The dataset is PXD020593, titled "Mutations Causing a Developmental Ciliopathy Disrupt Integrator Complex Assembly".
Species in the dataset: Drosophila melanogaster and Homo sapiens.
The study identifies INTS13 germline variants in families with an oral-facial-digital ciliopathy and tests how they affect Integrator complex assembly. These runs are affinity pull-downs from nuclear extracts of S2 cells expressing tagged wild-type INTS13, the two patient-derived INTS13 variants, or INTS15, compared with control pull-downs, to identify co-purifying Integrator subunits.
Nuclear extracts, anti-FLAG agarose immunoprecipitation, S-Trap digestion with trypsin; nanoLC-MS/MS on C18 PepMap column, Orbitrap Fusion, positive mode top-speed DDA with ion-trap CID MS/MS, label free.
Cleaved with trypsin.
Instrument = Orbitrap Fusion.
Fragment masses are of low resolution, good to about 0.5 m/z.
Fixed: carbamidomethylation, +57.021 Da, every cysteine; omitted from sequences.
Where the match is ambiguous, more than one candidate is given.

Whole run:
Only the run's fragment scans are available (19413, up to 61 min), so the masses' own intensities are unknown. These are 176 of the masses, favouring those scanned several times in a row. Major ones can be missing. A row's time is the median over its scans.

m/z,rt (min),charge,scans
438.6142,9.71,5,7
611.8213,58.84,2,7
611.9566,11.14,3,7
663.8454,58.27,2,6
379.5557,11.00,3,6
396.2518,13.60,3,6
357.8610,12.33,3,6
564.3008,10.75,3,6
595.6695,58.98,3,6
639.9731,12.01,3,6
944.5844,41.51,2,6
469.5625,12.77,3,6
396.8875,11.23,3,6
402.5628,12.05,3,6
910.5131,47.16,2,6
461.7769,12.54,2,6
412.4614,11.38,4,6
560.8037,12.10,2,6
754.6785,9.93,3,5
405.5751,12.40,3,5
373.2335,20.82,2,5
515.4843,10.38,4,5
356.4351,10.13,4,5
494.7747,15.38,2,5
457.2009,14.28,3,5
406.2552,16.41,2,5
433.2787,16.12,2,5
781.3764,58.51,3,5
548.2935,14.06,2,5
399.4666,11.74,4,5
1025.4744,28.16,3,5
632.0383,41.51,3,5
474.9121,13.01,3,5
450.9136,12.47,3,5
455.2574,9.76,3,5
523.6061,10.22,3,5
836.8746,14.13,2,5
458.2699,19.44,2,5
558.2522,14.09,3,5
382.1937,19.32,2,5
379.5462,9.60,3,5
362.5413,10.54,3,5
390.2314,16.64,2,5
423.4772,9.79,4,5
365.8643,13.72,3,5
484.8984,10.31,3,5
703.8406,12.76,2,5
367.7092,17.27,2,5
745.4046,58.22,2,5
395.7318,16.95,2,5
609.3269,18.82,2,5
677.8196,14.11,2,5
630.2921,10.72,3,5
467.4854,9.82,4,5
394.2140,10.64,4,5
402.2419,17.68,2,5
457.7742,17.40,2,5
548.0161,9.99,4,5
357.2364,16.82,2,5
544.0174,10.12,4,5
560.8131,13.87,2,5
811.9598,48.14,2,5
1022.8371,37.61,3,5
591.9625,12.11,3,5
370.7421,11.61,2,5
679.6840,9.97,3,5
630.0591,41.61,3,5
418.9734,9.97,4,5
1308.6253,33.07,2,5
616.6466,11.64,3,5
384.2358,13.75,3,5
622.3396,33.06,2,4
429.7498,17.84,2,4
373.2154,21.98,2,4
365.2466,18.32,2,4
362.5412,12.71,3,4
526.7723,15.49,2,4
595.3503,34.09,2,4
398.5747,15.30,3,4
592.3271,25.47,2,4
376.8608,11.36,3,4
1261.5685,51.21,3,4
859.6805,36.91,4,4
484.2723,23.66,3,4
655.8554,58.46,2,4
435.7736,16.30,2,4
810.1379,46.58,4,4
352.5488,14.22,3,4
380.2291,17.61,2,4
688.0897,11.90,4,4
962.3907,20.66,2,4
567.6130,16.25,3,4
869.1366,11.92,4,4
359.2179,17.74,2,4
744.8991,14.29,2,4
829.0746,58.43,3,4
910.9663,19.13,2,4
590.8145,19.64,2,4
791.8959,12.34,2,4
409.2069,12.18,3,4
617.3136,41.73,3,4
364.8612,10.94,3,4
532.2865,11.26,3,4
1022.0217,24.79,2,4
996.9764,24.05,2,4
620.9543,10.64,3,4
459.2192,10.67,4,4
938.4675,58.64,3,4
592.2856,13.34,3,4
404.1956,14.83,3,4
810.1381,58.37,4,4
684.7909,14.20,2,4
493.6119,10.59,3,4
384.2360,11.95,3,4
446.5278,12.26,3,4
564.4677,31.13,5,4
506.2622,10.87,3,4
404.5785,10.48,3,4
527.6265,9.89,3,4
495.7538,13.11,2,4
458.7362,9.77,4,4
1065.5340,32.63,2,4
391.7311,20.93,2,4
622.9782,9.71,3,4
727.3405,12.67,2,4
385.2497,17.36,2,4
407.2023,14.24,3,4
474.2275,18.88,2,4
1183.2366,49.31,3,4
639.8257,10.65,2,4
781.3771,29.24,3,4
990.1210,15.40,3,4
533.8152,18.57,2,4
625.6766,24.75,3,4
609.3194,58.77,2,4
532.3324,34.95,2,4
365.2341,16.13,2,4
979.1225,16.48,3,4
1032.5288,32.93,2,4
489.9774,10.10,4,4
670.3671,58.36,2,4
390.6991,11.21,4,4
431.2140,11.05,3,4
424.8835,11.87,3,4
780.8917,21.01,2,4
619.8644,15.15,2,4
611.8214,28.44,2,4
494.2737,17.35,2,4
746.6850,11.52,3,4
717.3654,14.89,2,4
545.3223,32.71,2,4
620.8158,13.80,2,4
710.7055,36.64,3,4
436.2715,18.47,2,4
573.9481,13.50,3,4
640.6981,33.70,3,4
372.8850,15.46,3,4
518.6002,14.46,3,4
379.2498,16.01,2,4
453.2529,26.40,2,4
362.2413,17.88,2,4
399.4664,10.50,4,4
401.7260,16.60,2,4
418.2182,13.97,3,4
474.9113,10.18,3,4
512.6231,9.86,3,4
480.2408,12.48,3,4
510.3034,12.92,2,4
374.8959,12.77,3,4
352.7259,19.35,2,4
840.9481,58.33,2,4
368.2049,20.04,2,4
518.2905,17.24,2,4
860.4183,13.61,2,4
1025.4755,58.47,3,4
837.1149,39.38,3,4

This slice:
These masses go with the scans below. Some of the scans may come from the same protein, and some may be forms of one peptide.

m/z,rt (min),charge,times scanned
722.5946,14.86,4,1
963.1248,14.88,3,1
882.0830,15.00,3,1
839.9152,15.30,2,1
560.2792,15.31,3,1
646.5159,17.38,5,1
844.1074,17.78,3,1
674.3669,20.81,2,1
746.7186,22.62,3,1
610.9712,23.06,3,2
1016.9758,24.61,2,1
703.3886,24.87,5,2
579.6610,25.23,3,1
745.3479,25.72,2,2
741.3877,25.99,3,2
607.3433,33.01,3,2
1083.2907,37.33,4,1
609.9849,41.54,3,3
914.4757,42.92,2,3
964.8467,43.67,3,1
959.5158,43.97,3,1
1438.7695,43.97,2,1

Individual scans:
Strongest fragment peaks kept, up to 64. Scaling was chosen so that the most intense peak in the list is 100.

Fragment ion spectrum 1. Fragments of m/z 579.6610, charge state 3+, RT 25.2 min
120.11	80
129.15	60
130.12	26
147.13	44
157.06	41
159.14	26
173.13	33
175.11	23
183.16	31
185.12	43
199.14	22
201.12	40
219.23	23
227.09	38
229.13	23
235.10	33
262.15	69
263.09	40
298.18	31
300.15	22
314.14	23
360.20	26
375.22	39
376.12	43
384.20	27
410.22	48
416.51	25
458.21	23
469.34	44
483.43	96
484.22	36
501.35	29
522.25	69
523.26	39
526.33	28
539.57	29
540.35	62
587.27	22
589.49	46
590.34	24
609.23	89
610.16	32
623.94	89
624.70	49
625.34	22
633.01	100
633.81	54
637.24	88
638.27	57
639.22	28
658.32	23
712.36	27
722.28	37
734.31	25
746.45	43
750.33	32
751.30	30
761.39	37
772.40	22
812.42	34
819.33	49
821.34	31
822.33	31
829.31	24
What each peak is:
m/z 175.11: y1 +R
m/z 522.25: y4 +EAF
m/z 609.23: y5 +S
m/z 722.28: y6 +L
m/z 819.33: y7 +P
m/z 410.22: y7++
m/z 734.31: b6
m/z 416.51: b7++ +P
m/z 157.06: y1-H2O
m/z 120.11: imm(F)
m/z 610.16: y5 isotope
Proposed peptides:
- EKLHLLPSPLSEAFR (confident)

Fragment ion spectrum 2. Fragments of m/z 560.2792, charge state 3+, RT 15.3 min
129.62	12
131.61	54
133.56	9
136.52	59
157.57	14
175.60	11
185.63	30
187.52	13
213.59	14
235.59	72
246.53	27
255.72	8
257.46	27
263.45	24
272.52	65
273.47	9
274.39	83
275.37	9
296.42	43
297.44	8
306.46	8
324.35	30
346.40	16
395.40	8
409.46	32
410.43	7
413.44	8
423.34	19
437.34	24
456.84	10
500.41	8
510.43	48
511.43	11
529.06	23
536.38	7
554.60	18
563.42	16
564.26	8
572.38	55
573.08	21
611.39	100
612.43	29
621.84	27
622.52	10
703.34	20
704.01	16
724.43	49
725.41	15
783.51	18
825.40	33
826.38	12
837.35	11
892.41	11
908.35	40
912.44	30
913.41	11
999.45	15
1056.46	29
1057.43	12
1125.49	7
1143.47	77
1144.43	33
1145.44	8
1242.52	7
What each peak is:
m/z 272.52: y2 +PR
m/z 409.46: y3 +H
m/z 510.43: y4 +T
m/z 255.72: y4++
m/z 611.39: y5 +T
m/z 306.46: y5++
m/z 724.43: y6 +L
m/z 825.40: y7 +T
m/z 413.44: y7++
m/z 912.44: y8 +S
m/z 456.84: y8++
m/z 999.45: y9 +S
m/z 500.41: y9++
m/z 1056.46: y10 +G
m/z 529.06: y10++
m/z 1143.47: y11 +S
m/z 572.38: y11++
m/z 1242.52: y12 +V
m/z 621.84: y12++
m/z 703.34: y13++ +Y
m/z 783.51: y14++ +C
m/z 274.39: b2 +IC
m/z 437.34: b3 +Y
m/z 536.38: b4 +V
m/z 1125.49: y11-H2O
m/z 563.42: y11-H2O++
m/z 554.60: p-H2O+++
m/z 410.43: y3 isotope
m/z 511.43: y4 isotope
m/z 612.43: y5 isotope
m/z 725.41: y6 isotope
m/z 826.38: y7 isotope
m/z 913.41: y8 isotope
m/z 1057.43: y10 isotope
m/z 1144.43: y11 isotope
Proposed peptides:
- ICYVSGSSTLTTHPR (confident)

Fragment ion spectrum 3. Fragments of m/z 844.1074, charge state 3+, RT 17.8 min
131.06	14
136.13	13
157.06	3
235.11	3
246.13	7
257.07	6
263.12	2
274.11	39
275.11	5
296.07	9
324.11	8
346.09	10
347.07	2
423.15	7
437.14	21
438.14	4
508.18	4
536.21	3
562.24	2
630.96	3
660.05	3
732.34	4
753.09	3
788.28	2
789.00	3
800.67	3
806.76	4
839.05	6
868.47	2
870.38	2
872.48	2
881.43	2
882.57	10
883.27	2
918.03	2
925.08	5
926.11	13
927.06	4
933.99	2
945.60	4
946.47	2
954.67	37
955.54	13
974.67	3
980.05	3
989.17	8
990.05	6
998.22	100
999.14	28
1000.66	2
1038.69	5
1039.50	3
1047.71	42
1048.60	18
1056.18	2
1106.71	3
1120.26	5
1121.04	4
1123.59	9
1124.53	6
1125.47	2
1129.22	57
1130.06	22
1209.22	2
Compared with scan 2, the neutral mass is about 851.48 Da heavier. Recurring here: that scan's b2, b3 and b4. Shifted by that mass, divided by the ion's charge: that scan's y2 to 1123.59 (y10 here), y7++ to 839.05 (y15++ here), y8++ to 882.57 (y16++ here), y9++ to 926.11 (y17++ here), y10++ to 954.67 (y18++ here).
What each peak is:
m/z 131.06: y2++ +LK
m/z 1123.59: y10
m/z 839.05: y15++
m/z 882.57: y16++ +S
m/z 926.11: y17++ +S
m/z 954.67: y18++ +G
m/z 998.22: y19++ +S
m/z 1047.71: y20++ +V
m/z 1129.22: y21++ +Y
m/z 1209.22: y22++ +C
m/z 274.11: b2 +IC
m/z 437.14: b3 +Y
m/z 536.21: b4 +V
m/z 1106.71: y10-NH3
m/z 246.13: a2
m/z 136.13: imm(Y)
m/z 438.14: b3 isotope
m/z 1124.53: y10 isotope
Proposed peptides:
- ICYVSGSSTLTTHPRPINQSALK (confident)

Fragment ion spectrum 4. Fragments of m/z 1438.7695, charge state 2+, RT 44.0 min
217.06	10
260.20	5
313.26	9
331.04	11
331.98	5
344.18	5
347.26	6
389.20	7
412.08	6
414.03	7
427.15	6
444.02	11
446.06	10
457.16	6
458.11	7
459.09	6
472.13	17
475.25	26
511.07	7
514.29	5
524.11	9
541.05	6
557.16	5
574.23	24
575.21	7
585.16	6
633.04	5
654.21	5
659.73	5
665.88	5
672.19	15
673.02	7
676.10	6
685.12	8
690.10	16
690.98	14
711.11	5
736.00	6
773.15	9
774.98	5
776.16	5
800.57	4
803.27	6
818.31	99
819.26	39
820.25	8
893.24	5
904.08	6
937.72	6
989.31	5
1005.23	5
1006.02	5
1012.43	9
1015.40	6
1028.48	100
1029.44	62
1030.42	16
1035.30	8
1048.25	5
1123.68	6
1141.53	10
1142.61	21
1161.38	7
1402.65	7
What each peak is:
m/z 260.20: y2 +LK
m/z 475.25: y4 +QS
m/z 574.23: y5 +V
m/z 818.31: y7 +PF
m/z 1028.48: y9 +PL
m/z 1141.53: y10 +L
m/z 1402.65: y12 +NF
m/z 633.04: b5
m/z 690.10: b6 +G
m/z 803.27: b7 +L
m/z 1161.38: b10 +TEQ
m/z 457.16: y4-H2O
m/z 458.11: y4-NH3
m/z 557.16: y5-NH3
m/z 672.19: b6-H2O
m/z 1015.40: b9-H2O
m/z 217.06: a2
m/z 575.21: y5 isotope
m/z 673.02: b6-H2O isotope
m/z 819.26: y7 isotope
m/z 1029.44: y9 isotope
Proposed peptides:
- IMLDCGLTEQTVLNFLPLPFVQSLK (confident)

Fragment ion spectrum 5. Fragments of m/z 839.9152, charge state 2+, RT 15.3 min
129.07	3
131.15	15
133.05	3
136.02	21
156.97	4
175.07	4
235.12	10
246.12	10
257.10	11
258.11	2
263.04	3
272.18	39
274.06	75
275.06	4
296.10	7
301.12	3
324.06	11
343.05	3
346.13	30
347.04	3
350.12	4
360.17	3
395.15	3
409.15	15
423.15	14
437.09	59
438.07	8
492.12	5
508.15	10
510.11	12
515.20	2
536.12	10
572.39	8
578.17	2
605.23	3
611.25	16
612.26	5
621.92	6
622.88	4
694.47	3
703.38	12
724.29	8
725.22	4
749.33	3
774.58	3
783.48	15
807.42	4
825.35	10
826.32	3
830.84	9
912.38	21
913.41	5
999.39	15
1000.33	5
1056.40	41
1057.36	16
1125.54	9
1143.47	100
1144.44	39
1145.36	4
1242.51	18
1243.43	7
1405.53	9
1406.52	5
Same neutral mass as scan 2, at another charge and at about the same time. Shared peaks include that scan's y9, y10, y11, y11++, y12, y12++, y13++ and y14++.
What each peak is:
m/z 175.07: y1 +R
m/z 272.18: y2 +P
m/z 409.15: y3 +H
m/z 510.11: y4 +T
m/z 611.25: y5 +T
m/z 724.29: y6 +L
m/z 825.35: y7 +T
m/z 912.38: y8 +S
m/z 999.39: y9 +S
m/z 1056.40: y10 +G
m/z 1143.47: y11 +S
m/z 572.39: y11++
m/z 1242.51: y12 +V
m/z 621.92: y12++
m/z 1405.53: y13 +Y
m/z 703.38: y13++
m/z 783.48: y14++ +C
m/z 274.06: b2 +IC
m/z 437.09: b3 +Y
m/z 536.12: b4 +V
m/z 156.97: y1-H2O
m/z 492.12: y4-H2O
m/z 807.42: y7-H2O
m/z 1125.54: y11-H2O
m/z 605.23: b5-H2O
m/z 749.33: b7-H2O
m/z 246.12: a2
m/z 508.15: a4
m/z 830.84: p-H2O++
m/z 136.02: imm(Y)
m/z 438.07: b3 isotope
m/z 612.26: y5 isotope
m/z 725.22: y6 isotope
m/z 913.41: y8 isotope
m/z 1000.33: y9 isotope
m/z 1057.36: y10 isotope
m/z 1144.44: y11 isotope
m/z 1243.43: y12 isotope
m/z 1406.52: y13 isotope
Proposed peptides:
- ICYVSGSSTLTTHPR (confident)

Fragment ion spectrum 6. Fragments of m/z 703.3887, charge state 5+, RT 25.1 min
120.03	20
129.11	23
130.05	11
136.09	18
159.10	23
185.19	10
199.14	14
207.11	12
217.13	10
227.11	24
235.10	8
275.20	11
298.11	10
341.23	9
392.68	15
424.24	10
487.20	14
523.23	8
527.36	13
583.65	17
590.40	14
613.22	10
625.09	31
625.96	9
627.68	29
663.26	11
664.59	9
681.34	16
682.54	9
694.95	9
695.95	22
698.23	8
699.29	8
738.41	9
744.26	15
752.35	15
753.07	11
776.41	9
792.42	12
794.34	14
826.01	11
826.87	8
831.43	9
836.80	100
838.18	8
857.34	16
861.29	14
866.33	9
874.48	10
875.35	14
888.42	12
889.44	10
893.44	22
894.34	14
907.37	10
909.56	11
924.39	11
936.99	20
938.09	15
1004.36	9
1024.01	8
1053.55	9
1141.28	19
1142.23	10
What each peak is:
m/z 275.20: y2 +KK
m/z 487.20: y4 +PD
m/z 744.26: y6 +EQ
m/z 857.34: y7 +I
m/z 1004.36: y8 +F
m/z 792.42: y14++
m/z 909.56: y16++ +PH
m/z 1024.01: y18++ +TK
m/z 836.80: y22+++
m/z 681.34: b6
m/z 341.23: b6++
m/z 794.34: b7 +L
m/z 893.44: b8 +V
m/z 663.26: b6-H2O
m/z 776.41: b7-H2O
m/z 120.03: imm(F)
m/z 136.09: imm(Y)
m/z 682.54: b6 isotope
m/z 894.34: b8 isotope
Proposed peptides:
- ELKPNVLVIPEAYTKPHPSAPNLFIEQPDKK (confident)

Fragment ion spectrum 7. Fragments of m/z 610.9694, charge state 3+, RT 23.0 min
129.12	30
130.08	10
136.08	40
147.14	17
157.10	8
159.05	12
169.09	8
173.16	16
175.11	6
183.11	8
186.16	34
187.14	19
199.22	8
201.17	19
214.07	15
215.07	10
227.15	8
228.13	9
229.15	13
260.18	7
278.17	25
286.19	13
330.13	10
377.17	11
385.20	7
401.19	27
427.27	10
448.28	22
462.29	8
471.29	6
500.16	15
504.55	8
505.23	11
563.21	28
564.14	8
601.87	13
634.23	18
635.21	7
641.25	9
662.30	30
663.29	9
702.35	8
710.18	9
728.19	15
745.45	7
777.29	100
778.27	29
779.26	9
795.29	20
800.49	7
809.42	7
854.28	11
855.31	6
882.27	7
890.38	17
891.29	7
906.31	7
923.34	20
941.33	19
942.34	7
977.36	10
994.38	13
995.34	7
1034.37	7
What each peak is:
m/z 147.14: y1 +K
m/z 278.17: y2 +M
m/z 377.17: y3 +V
m/z 448.28: y4 +A
m/z 563.21: y5 +D
m/z 662.30: y6 +V
m/z 777.29: y7 +D
m/z 890.38: y8 +I
m/z 977.36: y9 +S
m/z 1034.37: y10 +G
m/z 745.45: y13++ +YEY
m/z 809.42: y14++ +K
m/z 214.07: b2 +NV
m/z 505.23: b4 +KY
m/z 634.23: b5 +E
m/z 854.28: b7 +YG
m/z 941.33: b8 +S
m/z 471.29: b8++
m/z 728.19: b13++
m/z 129.12: y1-H2O
m/z 260.18: y2-H2O
m/z 800.49: y14-H2O++
m/z 923.34: b8-H2O
m/z 462.29: b8-H2O++
m/z 186.16: a2
m/z 136.08: imm(Y)
m/z 564.14: y5 isotope
m/z 635.21: b5 isotope
m/z 663.29: y6 isotope
m/z 778.27: y7 isotope
m/z 855.31: b7 isotope
m/z 891.29: y8 isotope
m/z 942.34: b8 isotope
Proposed peptides:
- NVKYEYGSIDVDAVMK (confident)

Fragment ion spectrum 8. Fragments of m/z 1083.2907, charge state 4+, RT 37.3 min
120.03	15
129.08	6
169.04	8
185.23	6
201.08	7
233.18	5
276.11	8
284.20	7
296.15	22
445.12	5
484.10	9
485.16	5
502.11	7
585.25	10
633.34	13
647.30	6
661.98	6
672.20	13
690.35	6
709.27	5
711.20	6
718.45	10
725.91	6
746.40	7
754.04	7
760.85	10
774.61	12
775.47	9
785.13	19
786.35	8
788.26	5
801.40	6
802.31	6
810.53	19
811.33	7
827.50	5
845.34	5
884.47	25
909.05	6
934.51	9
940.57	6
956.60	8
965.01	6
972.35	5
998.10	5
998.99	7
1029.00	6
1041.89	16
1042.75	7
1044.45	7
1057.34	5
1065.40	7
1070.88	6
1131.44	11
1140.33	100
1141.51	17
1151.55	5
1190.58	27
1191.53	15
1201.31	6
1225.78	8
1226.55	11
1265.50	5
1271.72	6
What each peak is:
m/z 276.11: y2 +EK
m/z 484.10: y4 +AH
m/z 585.25: y5 +T
m/z 672.20: y6 +S
m/z 785.13: y7 +L
m/z 884.47: y8 +V
m/z 1271.72: y11 +SNW
m/z 1041.89: y19++
m/z 1140.33: y21++ +PV
m/z 1190.58: y22++ +T
m/z 1226.55: y23++ +A
m/z 201.08: b2 +VT
m/z 445.12: b4 +IM
m/z 502.11: b5 +G
m/z 1265.50: b11
m/z 633.34: b11++
m/z 746.40: b13++ +IL
m/z 810.53: b15++ +GA
m/z 940.57: b17++ +FI
m/z 129.08: y1-H2O
m/z 296.15: b3-H2O
m/z 647.30: b6-H2O
m/z 1131.44: y21-NH3++ or y21-H2O++
m/z 120.03: imm(F)
Proposed peptides:
- VTIMGYDEKLDILGAFIATPVSSGYCLGSSNWVLSTAHEK (confident)

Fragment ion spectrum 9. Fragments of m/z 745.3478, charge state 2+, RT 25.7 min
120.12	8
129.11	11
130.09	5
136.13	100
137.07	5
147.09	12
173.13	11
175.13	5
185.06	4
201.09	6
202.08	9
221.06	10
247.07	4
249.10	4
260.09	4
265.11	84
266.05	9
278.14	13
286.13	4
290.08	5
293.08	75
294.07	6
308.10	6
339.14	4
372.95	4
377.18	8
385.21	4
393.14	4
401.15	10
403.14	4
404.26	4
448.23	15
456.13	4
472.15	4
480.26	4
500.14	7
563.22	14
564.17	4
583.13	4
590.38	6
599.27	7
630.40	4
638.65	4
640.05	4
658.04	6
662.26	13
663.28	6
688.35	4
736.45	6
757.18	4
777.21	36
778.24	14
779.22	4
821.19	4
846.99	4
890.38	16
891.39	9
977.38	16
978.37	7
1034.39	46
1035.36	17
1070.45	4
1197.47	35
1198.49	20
Relative to scan 7, the neutral mass is about 341.21 Da lighter. The peaks in common include that scan's y3, y4, y5, y6, y7, y8, y9 and y10. Shifted by that mass: scan 7's b5 to 293.08 (b2 here).
What each peak is:
m/z 147.09: y1 +K
m/z 278.14: y2 +M
m/z 377.18: y3 +V
m/z 448.23: y4 +A
m/z 563.22: y5 +D
m/z 662.26: y6 +V
m/z 777.21: y7 +D
m/z 890.38: y8 +I
m/z 977.38: y9 +S
m/z 1034.39: y10 +G
m/z 1197.47: y11 +Y
m/z 599.27: y11++
m/z 293.08: b2 +YE
m/z 456.13: b3 +Y
m/z 129.11: y1-H2O
m/z 260.09: y2-H2O
m/z 583.13: b5-NH3
m/z 265.11: a2
m/z 736.45: p-H2O++
m/z 564.17: y5 isotope
m/z 663.28: y6 isotope
m/z 778.24: y7 isotope
m/z 891.39: y8 isotope
m/z 978.37: y9 isotope
m/z 1035.36: y10 isotope
m/z 1198.49: y11 isotope
Proposed peptides:
- YEYGSIDVDAVMK (confident)

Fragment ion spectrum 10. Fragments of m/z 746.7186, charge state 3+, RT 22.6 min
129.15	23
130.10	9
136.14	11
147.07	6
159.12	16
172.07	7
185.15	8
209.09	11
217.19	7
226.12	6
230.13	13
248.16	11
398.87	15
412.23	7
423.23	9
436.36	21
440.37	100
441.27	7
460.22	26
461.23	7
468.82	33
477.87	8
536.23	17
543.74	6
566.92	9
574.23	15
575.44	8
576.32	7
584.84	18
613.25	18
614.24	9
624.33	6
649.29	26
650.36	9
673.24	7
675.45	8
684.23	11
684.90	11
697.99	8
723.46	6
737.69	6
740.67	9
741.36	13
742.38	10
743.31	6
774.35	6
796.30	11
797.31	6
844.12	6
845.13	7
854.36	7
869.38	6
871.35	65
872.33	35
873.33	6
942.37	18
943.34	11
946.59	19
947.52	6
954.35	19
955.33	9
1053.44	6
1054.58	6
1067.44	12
What each peak is:
m/z 147.07: y1 +K
m/z 248.16: y2 +T
m/z 460.22: y4 +PD
m/z 574.23: y5 +N
m/z 673.24: y6 +V
m/z 774.35: y7 +T
m/z 871.35: y8 +P
m/z 436.36: y8++
m/z 942.37: y9 +A
m/z 209.09: b2 +HA
m/z 423.23: b4 +DV
m/z 536.23: b5 +L
m/z 649.29: b6 +I
m/z 796.30: b7 +M[+15.9949]
m/z 398.87: b7++
m/z 954.35: b9 +TG
m/z 477.87: b9++
m/z 1067.44: b10 +L
m/z 584.84: b11++ +T
m/z 684.23: b13++ +QA
m/z 230.13: y2-H2O
m/z 854.36: y8-NH3
m/z 1053.44: y10-NH3
m/z 440.37: b8-H2O++
m/z 468.82: b9-H2O++
m/z 675.45: b13-H2O++
m/z 869.38: a8
m/z 740.67: p-H2O+++
m/z 461.23: y4 isotope
m/z 650.36: b6 isotope
m/z 797.31: b7 isotope
m/z 872.33: y8 isotope
m/z 943.34: y9 isotope
m/z 955.33: b9 isotope
Proposed peptides:
- HADVLIM[+15.9949]TGLTQAPTVNPDTK (confident)

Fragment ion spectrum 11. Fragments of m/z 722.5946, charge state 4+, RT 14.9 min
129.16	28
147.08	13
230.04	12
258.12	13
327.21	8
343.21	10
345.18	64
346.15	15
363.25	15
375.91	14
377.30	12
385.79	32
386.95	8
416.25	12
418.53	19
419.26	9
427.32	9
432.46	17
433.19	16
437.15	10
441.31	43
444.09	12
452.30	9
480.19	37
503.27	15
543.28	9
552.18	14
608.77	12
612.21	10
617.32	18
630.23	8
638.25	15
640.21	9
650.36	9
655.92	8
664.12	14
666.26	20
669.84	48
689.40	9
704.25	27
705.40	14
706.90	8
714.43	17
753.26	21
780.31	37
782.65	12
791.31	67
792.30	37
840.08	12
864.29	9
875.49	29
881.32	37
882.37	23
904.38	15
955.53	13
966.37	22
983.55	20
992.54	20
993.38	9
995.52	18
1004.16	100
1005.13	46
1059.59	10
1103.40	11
What each peak is:
m/z 147.08: y1 +K
m/z 345.18: y3 +PT
m/z 416.25: y4 +A
m/z 503.27: y5 +S
m/z 617.32: y6 +N
m/z 704.25: y7 +S
m/z 791.31: y8 +S
m/z 904.38: y9 +I
m/z 689.40: y13++
m/z 782.65: y15++ +SV
m/z 840.08: y16++ +D
m/z 875.49: y17++ +A
m/z 955.53: y18++ +C
m/z 1004.16: y19++ +P
m/z 669.84: y19+++
m/z 343.21: b3 +DKV
m/z 480.19: b4 +H
m/z 640.21: b5 +C
m/z 753.26: b6 +I
m/z 377.30: b6++
m/z 881.32: b7 +Q
m/z 441.31: b7++
m/z 992.54: b17++
m/z 230.04: y2-H2O
m/z 864.29: b7-NH3
m/z 983.55: b17-H2O++
m/z 612.21: a5
m/z 705.40: y7 isotope
m/z 792.30: y8 isotope
m/z 882.37: b7 isotope
Proposed peptides:
- DKVHCIQPCADSVKDETISSNSAPTK (confident)

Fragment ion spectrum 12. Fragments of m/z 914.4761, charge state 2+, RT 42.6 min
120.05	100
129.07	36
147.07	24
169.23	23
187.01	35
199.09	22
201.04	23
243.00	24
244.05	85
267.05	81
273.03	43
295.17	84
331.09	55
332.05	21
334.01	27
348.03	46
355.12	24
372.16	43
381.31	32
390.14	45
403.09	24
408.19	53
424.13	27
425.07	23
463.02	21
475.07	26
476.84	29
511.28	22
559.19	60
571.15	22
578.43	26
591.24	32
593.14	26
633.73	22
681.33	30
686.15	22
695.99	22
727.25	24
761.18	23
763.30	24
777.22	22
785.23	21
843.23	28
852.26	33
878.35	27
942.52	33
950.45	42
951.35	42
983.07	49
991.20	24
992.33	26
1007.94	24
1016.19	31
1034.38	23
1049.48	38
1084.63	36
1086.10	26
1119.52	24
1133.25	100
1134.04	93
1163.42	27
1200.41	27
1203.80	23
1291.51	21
What each peak is:
m/z 147.07: y1 +K
m/z 244.05: y2 +P
m/z 331.09: y3 +S
m/z 559.19: y5 +EV
m/z 950.45: y8 +DYI
m/z 1049.48: y9 +V
m/z 1291.51: y11 +EL
m/z 295.17: b2 +FF
m/z 408.19: b3 +L
m/z 878.35: b7
m/z 129.07: y1-H2O
m/z 390.14: b3-H2O
m/z 267.05: a2
Proposed peptides:
- FFLEELVDYIEVSPK (confident)

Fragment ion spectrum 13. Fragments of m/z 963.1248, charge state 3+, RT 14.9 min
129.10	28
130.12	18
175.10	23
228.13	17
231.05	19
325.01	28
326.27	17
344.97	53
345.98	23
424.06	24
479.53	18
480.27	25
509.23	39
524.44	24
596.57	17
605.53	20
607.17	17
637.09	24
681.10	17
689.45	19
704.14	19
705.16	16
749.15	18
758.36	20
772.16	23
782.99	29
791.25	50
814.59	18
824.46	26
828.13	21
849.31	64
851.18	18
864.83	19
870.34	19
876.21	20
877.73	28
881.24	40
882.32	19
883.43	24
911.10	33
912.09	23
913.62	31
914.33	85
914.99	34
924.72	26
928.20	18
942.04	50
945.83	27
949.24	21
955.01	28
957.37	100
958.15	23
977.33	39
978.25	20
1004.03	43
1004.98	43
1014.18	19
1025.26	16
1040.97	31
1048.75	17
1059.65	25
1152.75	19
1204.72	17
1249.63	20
The same neutral mass as scan 11, at another charge and at about the same time. Shared peaks include scan 11's b4, b7, y3, y7, y8, y13++ and y19++.
What each peak is:
m/z 344.97: y3 +PTK
m/z 704.14: y7
m/z 791.25: y8 +S
m/z 1249.63: y12
m/z 689.45: y13++ +K
m/z 1004.03: y19++
m/z 1204.72: y22++ +CIQ
m/z 849.31: y23+++ +H
m/z 480.27: b4
m/z 881.24: b7 +CIQ
m/z 877.73: b15++
m/z 942.04: b16++ +E
m/z 1048.75: b18++ +TI
m/z 914.33: b25+++
m/z 231.05: y2-NH3
m/z 325.01: b3-H2O
m/z 957.37: p-H2O+++
m/z 882.32: b7 isotope
Proposed peptides:
- DKVHCIQPCADSVKDETISSNSAPTK (probable)

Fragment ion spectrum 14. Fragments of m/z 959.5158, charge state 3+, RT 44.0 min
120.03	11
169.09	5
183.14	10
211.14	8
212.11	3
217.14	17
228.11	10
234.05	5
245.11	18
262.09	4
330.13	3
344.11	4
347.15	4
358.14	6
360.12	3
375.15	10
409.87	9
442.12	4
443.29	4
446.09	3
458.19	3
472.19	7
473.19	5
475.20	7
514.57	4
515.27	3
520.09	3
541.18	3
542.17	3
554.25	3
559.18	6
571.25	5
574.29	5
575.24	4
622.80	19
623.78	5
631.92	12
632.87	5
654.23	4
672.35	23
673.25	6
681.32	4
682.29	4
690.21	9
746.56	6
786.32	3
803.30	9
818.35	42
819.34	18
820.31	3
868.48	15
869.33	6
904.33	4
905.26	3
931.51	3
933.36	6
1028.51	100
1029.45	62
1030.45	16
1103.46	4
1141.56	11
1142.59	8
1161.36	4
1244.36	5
The same neutral mass as scan 4, at another charge and at about the same time. The peaks in common include that scan's b6, b7, b10, y4, y5, y7, y9 and y10.
What each peak is:
m/z 347.15: y3 +SLK
m/z 475.20: y4 +Q
m/z 574.29: y5 +V
m/z 818.35: y7 +PF
m/z 409.87: y7++
m/z 931.51: y8 +L
m/z 1028.51: y9 +P
m/z 1141.56: y10 +L
m/z 571.25: y10++
m/z 245.11: b2 +IM
m/z 358.14: b3 +L
m/z 690.21: b6 +DCG
m/z 803.30: b7 +L
m/z 904.33: b8 +T
m/z 1161.36: b10 +EQ
m/z 631.92: b11++ +T
m/z 681.32: b12++ +V
m/z 868.48: b15++ +LNF
m/z 458.19: y4-NH3
m/z 217.14: a2
m/z 672.35: b12-H2O++ or b6-H2O
m/z 120.03: imm(F)
m/z 819.34: y7 isotope
m/z 1029.45: y9 isotope
m/z 1142.59: y10 isotope
Proposed peptides:
- IMLDCGLTEQTVLNFLPLPFVQSLK (confident)

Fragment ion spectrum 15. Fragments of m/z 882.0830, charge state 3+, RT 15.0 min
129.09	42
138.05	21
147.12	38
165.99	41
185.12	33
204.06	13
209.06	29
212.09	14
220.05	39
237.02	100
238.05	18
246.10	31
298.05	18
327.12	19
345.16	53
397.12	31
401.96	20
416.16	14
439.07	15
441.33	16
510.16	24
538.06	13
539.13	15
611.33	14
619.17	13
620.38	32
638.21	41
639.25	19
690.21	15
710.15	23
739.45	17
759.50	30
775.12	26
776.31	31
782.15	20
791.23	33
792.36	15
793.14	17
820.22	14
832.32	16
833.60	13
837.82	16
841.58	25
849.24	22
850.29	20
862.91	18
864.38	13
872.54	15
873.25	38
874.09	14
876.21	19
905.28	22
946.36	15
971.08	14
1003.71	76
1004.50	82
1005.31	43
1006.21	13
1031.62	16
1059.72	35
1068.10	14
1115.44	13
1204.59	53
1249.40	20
Against scan 11, the neutral mass is about 243.12 Da lighter. The peaks in common include that scan's y1, y3, y4, y8 and y19++. Shifted by that mass: that scan's b4 to 237.02 (b2 here), b5 to 397.12 (b3 here), b6 to 510.16 (b4 here), b7 to 638.21 (b5 here).
What each peak is:
m/z 147.12: y1 +K
m/z 345.16: y3 +PT
m/z 416.16: y4 +A
m/z 791.23: y8
m/z 1003.71: y19++
m/z 1068.10: y20++ +Q
m/z 1204.59: y22++ +CI
m/z 849.24: y23+++ +H
m/z 237.02: b2 +VH
m/z 397.12: b3 +C
m/z 510.16: b4 +I
m/z 638.21: b5 +Q
m/z 820.22: b14++
m/z 971.08: b17++ +TIS
m/z 833.60: b23+++
m/z 129.09: y1-H2O
m/z 327.12: y3-H2O
m/z 946.36: y18-H2O++
m/z 209.06: a2
m/z 1115.44: b20++ or y21-H2O++
m/z 876.21: p-H2O+++
m/z 639.25: b5 isotope
m/z 792.36: y8 isotope
Proposed peptides:
- VHCIQPCADSVKDETISSNSAPTK (confident)

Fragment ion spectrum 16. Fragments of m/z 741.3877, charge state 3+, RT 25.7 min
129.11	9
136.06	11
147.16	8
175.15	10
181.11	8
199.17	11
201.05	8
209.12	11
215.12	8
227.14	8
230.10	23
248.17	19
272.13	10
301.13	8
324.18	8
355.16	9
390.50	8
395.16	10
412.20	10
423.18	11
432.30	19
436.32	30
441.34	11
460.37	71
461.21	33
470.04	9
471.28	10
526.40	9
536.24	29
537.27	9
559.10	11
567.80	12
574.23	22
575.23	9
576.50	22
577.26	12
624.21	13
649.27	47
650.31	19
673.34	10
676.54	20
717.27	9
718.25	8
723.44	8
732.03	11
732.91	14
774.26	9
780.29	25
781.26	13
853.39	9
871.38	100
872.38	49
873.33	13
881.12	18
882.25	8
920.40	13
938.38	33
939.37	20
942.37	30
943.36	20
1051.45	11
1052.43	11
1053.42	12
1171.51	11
Relative to scan 10, the neutral mass is about 15.99 Da lighter. The peaks in common include that scan's y1, y2, y5, y6, y7, y8, y8++ and y9. Shifted by that mass, divided by the ion's charge: that scan's b7 to 780.29, b7++ to 390.50, b9 to 938.38, b10 to 1051.45, b13++ to 676.54.
What each peak is:
m/z 147.16: y1 +K
m/z 248.17: y2 +T
m/z 574.23: y5 +NPD
m/z 673.34: y6 +V
m/z 774.26: y7 +T
m/z 871.38: y8 +P
m/z 436.32: y8++
m/z 942.37: y9 +A
m/z 1171.51: y11 +TQ
m/z 209.12: b2 +HA
m/z 324.18: b3 +D
m/z 423.18: b4 +V
m/z 536.24: b5 +L
m/z 649.27: b6 +I
m/z 780.29: b7 +M
m/z 390.50: b7++
m/z 441.34: b8++ +T
m/z 938.38: b9 +G
m/z 1051.45: b10 +L
m/z 526.40: b10++
m/z 676.54: b13++ +TQA
m/z 230.10: y2-H2O
m/z 1053.42: y10-NH3
m/z 920.40: b9-H2O
m/z 567.80: b11-H2O++
m/z 181.11: a2
m/z 395.16: a4
m/z 853.39: y8-H2O or a8
m/z 537.27: b5 isotope
m/z 575.23: y5 isotope
m/z 650.31: b6 isotope
m/z 781.26: b7 isotope
m/z 872.38: y8 isotope
m/z 939.37: b9 isotope
m/z 943.36: y9 isotope
Proposed peptides:
- HADVLIMTGLTQAPTVNPDTK (confident)

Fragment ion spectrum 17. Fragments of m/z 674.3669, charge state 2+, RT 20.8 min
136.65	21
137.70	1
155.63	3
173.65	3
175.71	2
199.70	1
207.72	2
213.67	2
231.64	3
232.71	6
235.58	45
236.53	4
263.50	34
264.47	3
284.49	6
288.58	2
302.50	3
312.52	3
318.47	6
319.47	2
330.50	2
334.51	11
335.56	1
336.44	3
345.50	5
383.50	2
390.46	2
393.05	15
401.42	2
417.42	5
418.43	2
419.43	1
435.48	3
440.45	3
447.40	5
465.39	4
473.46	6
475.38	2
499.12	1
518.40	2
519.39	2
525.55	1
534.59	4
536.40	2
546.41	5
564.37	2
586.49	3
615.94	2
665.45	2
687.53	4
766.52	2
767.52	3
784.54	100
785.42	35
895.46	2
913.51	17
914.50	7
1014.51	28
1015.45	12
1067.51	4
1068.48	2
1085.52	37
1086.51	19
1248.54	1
What each peak is:
m/z 345.50: y3 +IGR
m/z 473.46: y4 +Q
m/z 586.49: y5 +L
m/z 687.53: y6 +T
m/z 784.54: y7 +P
m/z 393.05: y7++
m/z 913.51: y8 +E
m/z 1014.51: y9 +T
m/z 1085.52: y10 +A
m/z 263.50: b2 +VY
m/z 334.51: b3 +A
m/z 435.48: b4 +T
m/z 564.37: b5 +E
m/z 766.52: y7-H2O
m/z 767.52: y7-NH3
m/z 895.46: y8-H2O
m/z 417.42: b4-H2O
m/z 546.41: b5-H2O
m/z 235.58: a2
m/z 536.40: a5
m/z 785.42: y7 isotope
m/z 914.50: y8 isotope
m/z 1015.45: y9 isotope
m/z 1086.51: y10 isotope
Proposed peptides:
- VYATEPTLQIGR (confident)

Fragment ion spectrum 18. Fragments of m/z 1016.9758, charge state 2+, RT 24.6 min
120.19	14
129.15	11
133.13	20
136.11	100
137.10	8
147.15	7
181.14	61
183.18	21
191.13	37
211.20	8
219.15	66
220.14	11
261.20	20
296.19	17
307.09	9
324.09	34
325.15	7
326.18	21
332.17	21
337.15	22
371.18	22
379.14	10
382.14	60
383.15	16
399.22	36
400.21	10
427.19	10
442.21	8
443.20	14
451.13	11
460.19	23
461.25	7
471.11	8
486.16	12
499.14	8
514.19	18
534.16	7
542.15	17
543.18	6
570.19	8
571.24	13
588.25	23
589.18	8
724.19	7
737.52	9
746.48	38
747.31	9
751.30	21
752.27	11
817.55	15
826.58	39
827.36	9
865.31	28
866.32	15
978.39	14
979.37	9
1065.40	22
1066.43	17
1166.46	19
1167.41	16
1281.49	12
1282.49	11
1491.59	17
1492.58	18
What each peak is:
m/z 147.15: y1 +K
m/z 261.20: y2 +N
m/z 332.17: y3 +A
m/z 460.19: y4 +Q
m/z 588.25: y5 +Q
m/z 751.30: y6 +Y
m/z 865.31: y7 +N
m/z 978.39: y8 +L
m/z 1065.40: y9 +S
m/z 1166.46: y10 +T
m/z 1281.49: y11 +D
m/z 1491.59: y13 +PI
m/z 746.48: y13++
m/z 826.58: y14++ +C
m/z 219.15: b2 +AF
m/z 382.14: b3 +Y
m/z 542.15: b4 +C
m/z 129.15: y1-H2O
m/z 442.21: y4-H2O
m/z 443.20: y4-NH3
m/z 570.19: y5-H2O
m/z 571.24: y5-NH3
m/z 737.52: y13-H2O++
m/z 191.13: a2
m/z 514.19: a4
m/z 724.19: a6
m/z 120.19: imm(F)
m/z 136.11: imm(Y)
m/z 383.15: b3 isotope
m/z 461.25: y4 isotope
m/z 543.18: b4 isotope
m/z 589.18: y5 isotope
m/z 866.32: y7 isotope
m/z 979.37: y8 isotope
m/z 1066.43: y9 isotope
m/z 1167.41: y10 isotope
m/z 1492.58: y13 isotope
Proposed peptides:
- AFYCPIDTSLNYQQANK (confident)

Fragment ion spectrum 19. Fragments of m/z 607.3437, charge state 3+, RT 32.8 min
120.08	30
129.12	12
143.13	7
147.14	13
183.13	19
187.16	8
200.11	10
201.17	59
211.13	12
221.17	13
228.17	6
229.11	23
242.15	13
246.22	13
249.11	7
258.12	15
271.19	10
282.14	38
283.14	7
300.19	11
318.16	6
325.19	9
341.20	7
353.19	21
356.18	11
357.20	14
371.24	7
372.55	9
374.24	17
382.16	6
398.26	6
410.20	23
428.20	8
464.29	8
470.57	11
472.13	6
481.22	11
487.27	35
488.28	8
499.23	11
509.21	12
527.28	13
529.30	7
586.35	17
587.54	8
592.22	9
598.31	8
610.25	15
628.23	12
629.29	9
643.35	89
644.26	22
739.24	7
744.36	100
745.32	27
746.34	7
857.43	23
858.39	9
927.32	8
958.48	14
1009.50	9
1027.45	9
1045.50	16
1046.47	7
What each peak is:
m/z 147.14: y1 +K
m/z 246.22: y2 +V
m/z 374.24: y3 +Q
m/z 487.27: y4 +L
m/z 586.35: y5 +V
m/z 643.35: y6 +G
m/z 744.36: y7 +T
m/z 857.43: y8 +L
m/z 958.48: y9 +T
m/z 1045.50: y10 +S
m/z 229.11: b2 +EV
m/z 300.19: b3 +A
m/z 371.24: b4 +A
m/z 428.20: b5 +G
m/z 527.28: b6 +V
m/z 628.23: b7 +T
m/z 129.12: y1-H2O
m/z 228.17: y2-H2O
m/z 356.18: y3-H2O
m/z 357.20: y3-NH3
m/z 211.13: b2-H2O
m/z 282.14: b3-H2O
m/z 353.19: b4-H2O
m/z 410.20: b5-H2O
m/z 509.21: b6-H2O
m/z 610.25: b7-H2O
m/z 201.17: a2
m/z 499.23: a6
m/z 120.08: imm(F)
m/z 488.28: y4 isotope
m/z 587.54: y5 isotope
m/z 644.26: y6 isotope
m/z 745.32: y7 isotope
m/z 858.39: y8 isotope
m/z 1046.47: y10 isotope
Proposed peptides:
- EVAAGVTFSTLTGVLQVK (confident)

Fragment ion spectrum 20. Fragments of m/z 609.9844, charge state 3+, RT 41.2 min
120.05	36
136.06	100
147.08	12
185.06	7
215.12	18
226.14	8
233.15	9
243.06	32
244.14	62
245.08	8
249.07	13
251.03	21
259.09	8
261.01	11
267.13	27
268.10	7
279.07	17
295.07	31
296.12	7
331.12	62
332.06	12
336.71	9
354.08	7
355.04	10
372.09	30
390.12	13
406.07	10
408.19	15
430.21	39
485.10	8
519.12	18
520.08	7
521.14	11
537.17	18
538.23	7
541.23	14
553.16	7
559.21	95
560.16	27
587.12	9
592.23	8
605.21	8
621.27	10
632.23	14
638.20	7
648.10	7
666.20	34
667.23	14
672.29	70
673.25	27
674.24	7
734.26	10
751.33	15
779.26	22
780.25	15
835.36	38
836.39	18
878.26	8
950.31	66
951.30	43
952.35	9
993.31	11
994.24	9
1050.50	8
The same neutral mass as scan 12, in a different charge state. The peaks in common include that scan's b2, b3, b7, y1, y2, y3, y5 and y8.
What each peak is:
m/z 147.08: y1 +K
m/z 244.14: y2 +P
m/z 331.12: y3 +S
m/z 430.21: y4 +V
m/z 559.21: y5 +E
m/z 672.29: y6 +I
m/z 336.71: y6++
m/z 835.36: y7 +Y
m/z 950.31: y8 +D
m/z 295.07: b2 +FF
m/z 408.19: b3 +L
m/z 537.17: b4 +E
m/z 666.20: b5 +E
m/z 779.26: b6 +L
m/z 878.26: b7 +V
m/z 993.31: b8 +D
m/z 226.14: y2-H2O
m/z 541.23: y5-H2O
m/z 519.12: b4-H2O
m/z 267.13: a2
m/z 638.20: a5
m/z 751.33: a6
m/z 390.12: b3-H2O or b6++
m/z 120.05: imm(F)
m/z 136.06: imm(Y)
m/z 520.08: b4-H2O isotope
m/z 538.23: b4 isotope
m/z 560.16: y5 isotope
m/z 667.23: b5 isotope
m/z 673.25: y6 isotope
m/z 836.39: y7 isotope
m/z 951.30: y8 isotope
Proposed peptides:
- FFLEELVDYIEVSPK (confident)

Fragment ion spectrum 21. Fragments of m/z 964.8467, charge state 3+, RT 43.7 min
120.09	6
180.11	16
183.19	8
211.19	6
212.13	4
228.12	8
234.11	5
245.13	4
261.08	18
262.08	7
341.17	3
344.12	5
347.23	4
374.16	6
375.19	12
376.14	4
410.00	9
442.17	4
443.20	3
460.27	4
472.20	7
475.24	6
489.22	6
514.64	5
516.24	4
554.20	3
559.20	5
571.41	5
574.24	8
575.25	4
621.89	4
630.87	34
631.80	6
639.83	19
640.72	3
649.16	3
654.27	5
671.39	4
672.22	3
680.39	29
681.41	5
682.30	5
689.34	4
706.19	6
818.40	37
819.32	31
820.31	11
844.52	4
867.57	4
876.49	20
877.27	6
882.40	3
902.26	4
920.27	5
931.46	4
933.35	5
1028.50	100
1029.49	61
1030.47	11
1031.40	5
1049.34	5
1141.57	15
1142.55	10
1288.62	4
Compared with scan 14, this peptide measures about 15.99 Da heavier. The peaks in common include that scan's y3, y4, y5, y7, y8, y9, y10 and y10++. Shifted by that mass, divided by the ion's charge: that scan's b2 to 261.08, b3 to 374.16, b6 to 706.19, b8 to 920.27, b11++ to 639.83.
What each peak is:
m/z 347.23: y3 +SLK
m/z 475.24: y4 +Q
m/z 574.24: y5 +V
m/z 818.40: y7 +PF
m/z 931.46: y8 +L
m/z 1028.50: y9 +P
m/z 1141.57: y10 +L
m/z 571.41: y10++
m/z 1288.62: y11 +F
m/z 261.08: b2 +IM[+15.9949]
m/z 374.16: b3 +L
m/z 489.22: b4 +D
m/z 649.16: b5 +C
m/z 706.19: b6 +G
m/z 920.27: b8 +LT
m/z 1049.34: b9 +E
m/z 639.83: b11++ +QT
m/z 689.34: b12++ +V
m/z 876.49: b15++ +LNF
m/z 902.26: b8-H2O
m/z 680.39: b12-H2O++
m/z 410.00: y7++ or b7++
m/z 120.09: imm(F)
m/z 575.25: y5 isotope
m/z 1029.49: y9 isotope
m/z 1142.55: y10 isotope
Proposed peptides:
- IM[+15.9949]LDCGLTEQTVLNFLPLPFVQSLK (confident)

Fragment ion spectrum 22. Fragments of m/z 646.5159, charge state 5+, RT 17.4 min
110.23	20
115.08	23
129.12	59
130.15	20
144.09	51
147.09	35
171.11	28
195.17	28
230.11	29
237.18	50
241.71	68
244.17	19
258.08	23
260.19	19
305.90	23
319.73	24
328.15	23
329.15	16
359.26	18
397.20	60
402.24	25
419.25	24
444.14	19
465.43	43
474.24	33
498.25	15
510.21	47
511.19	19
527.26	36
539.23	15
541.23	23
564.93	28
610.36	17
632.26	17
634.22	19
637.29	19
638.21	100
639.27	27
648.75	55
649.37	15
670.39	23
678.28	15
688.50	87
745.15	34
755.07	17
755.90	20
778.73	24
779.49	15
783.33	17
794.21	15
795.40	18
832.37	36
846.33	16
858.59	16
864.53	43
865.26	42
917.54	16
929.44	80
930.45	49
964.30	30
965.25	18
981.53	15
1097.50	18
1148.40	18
Compared with scan 15, the neutral mass is about 584.32 Da heavier. Shared peaks include scan 15's b2, b3, b4, b5 and y1. Shifted by that mass: that scan's y3 to 929.44 (y8 here).
What each peak is:
m/z 147.09: y1 +K
m/z 260.19: y2 +L
m/z 359.26: y3 +V
m/z 474.24: y4 +D
m/z 832.37: y7 +TKE
m/z 929.44: y8 +P
m/z 465.43: y8++
m/z 688.50: y13++
m/z 745.15: y14++ +I
m/z 795.40: y15++ +T
m/z 917.54: y17++ +DE
m/z 981.53: y18++ +K
m/z 864.53: y24+++
m/z 237.18: b2 +VH
m/z 397.20: b3 +C
m/z 510.21: b4 +I
m/z 638.21: b5 +Q
m/z 319.73: b5++
m/z 541.23: b9++
m/z 634.22: b11++ +SV
m/z 755.90: b13++ +KD
m/z 129.12: y1-H2O
m/z 511.19: b4 isotope
m/z 639.27: b5 isotope
m/z 930.45: y8 isotope
Proposed peptides:
- VHCIQPCADSVKDETISSNSAPTKEDVLK (confident)

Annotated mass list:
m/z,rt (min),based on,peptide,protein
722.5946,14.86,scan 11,DKVHCIQPCADSVKDETISSNSAPTK,IntS9
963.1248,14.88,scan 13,DKVHCIQPCADSVKDETISSNSAPTK,IntS9
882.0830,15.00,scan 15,VHCIQPCADSVKDETISSNSAPTK,IntS9
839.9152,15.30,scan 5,ICYVSGSSTLTTHPR,IntS9
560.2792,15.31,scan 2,ICYVSGSSTLTTHPR,IntS9
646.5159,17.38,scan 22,VHCIQPCADSVKDETISSNSAPTKEDVLK,IntS9
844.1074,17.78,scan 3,ICYVSGSSTLTTHPRPINQSALK,IntS9
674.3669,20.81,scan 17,VYATEPTLQIGR,IntS9
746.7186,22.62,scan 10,HADVLIM[+15.9949]TGLTQAPTVNPDTK,IntS9
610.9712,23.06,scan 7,NVKYEYGSIDVDAVMK,IntS9
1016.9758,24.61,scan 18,AFYCPIDTSLNYQQANK,IntS9
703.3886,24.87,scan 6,ELKPNVLVIPEAYTKPHPSAPNLFIEQPDKK,IntS9
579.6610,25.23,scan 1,EKLHLLPSPLSEAFR,IntS9
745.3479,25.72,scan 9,YEYGSIDVDAVMK,IntS9
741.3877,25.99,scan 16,HADVLIMTGLTQAPTVNPDTK,IntS9
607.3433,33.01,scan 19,EVAAGVTFSTLTGVLQVK,IntS9
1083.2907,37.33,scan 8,VTIMGYDEKLDILGAFIATPVSSGYCLGSSNWVLSTAHEK,IntS9
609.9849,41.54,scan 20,FFLEELVDYIEVSPK,IntS9
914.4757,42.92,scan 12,FFLEELVDYIEVSPK,IntS9
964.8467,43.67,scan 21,IM[+15.9949]LDCGLTEQTVLNFLPLPFVQSLK,IntS9
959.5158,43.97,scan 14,IMLDCGLTEQTVLNFLPLPFVQSLK,IntS9
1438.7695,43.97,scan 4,IMLDCGLTEQTVLNFLPLPFVQSLK,IntS9

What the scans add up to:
- Scans 1, 2, 3, 4, 5, 6, 7, 8, 9, 10, 11, 12, 13, 14, 15, 16, 17, 18, 19, 20, 21 and 22: 16 peptides of Integrator complex subunit 9 (IntS9, Q95TS5). These scans cover residues 24-48, 124-150, 159-173, 193-276, 443-459, 463-493 and 528-592 of its 654 residues.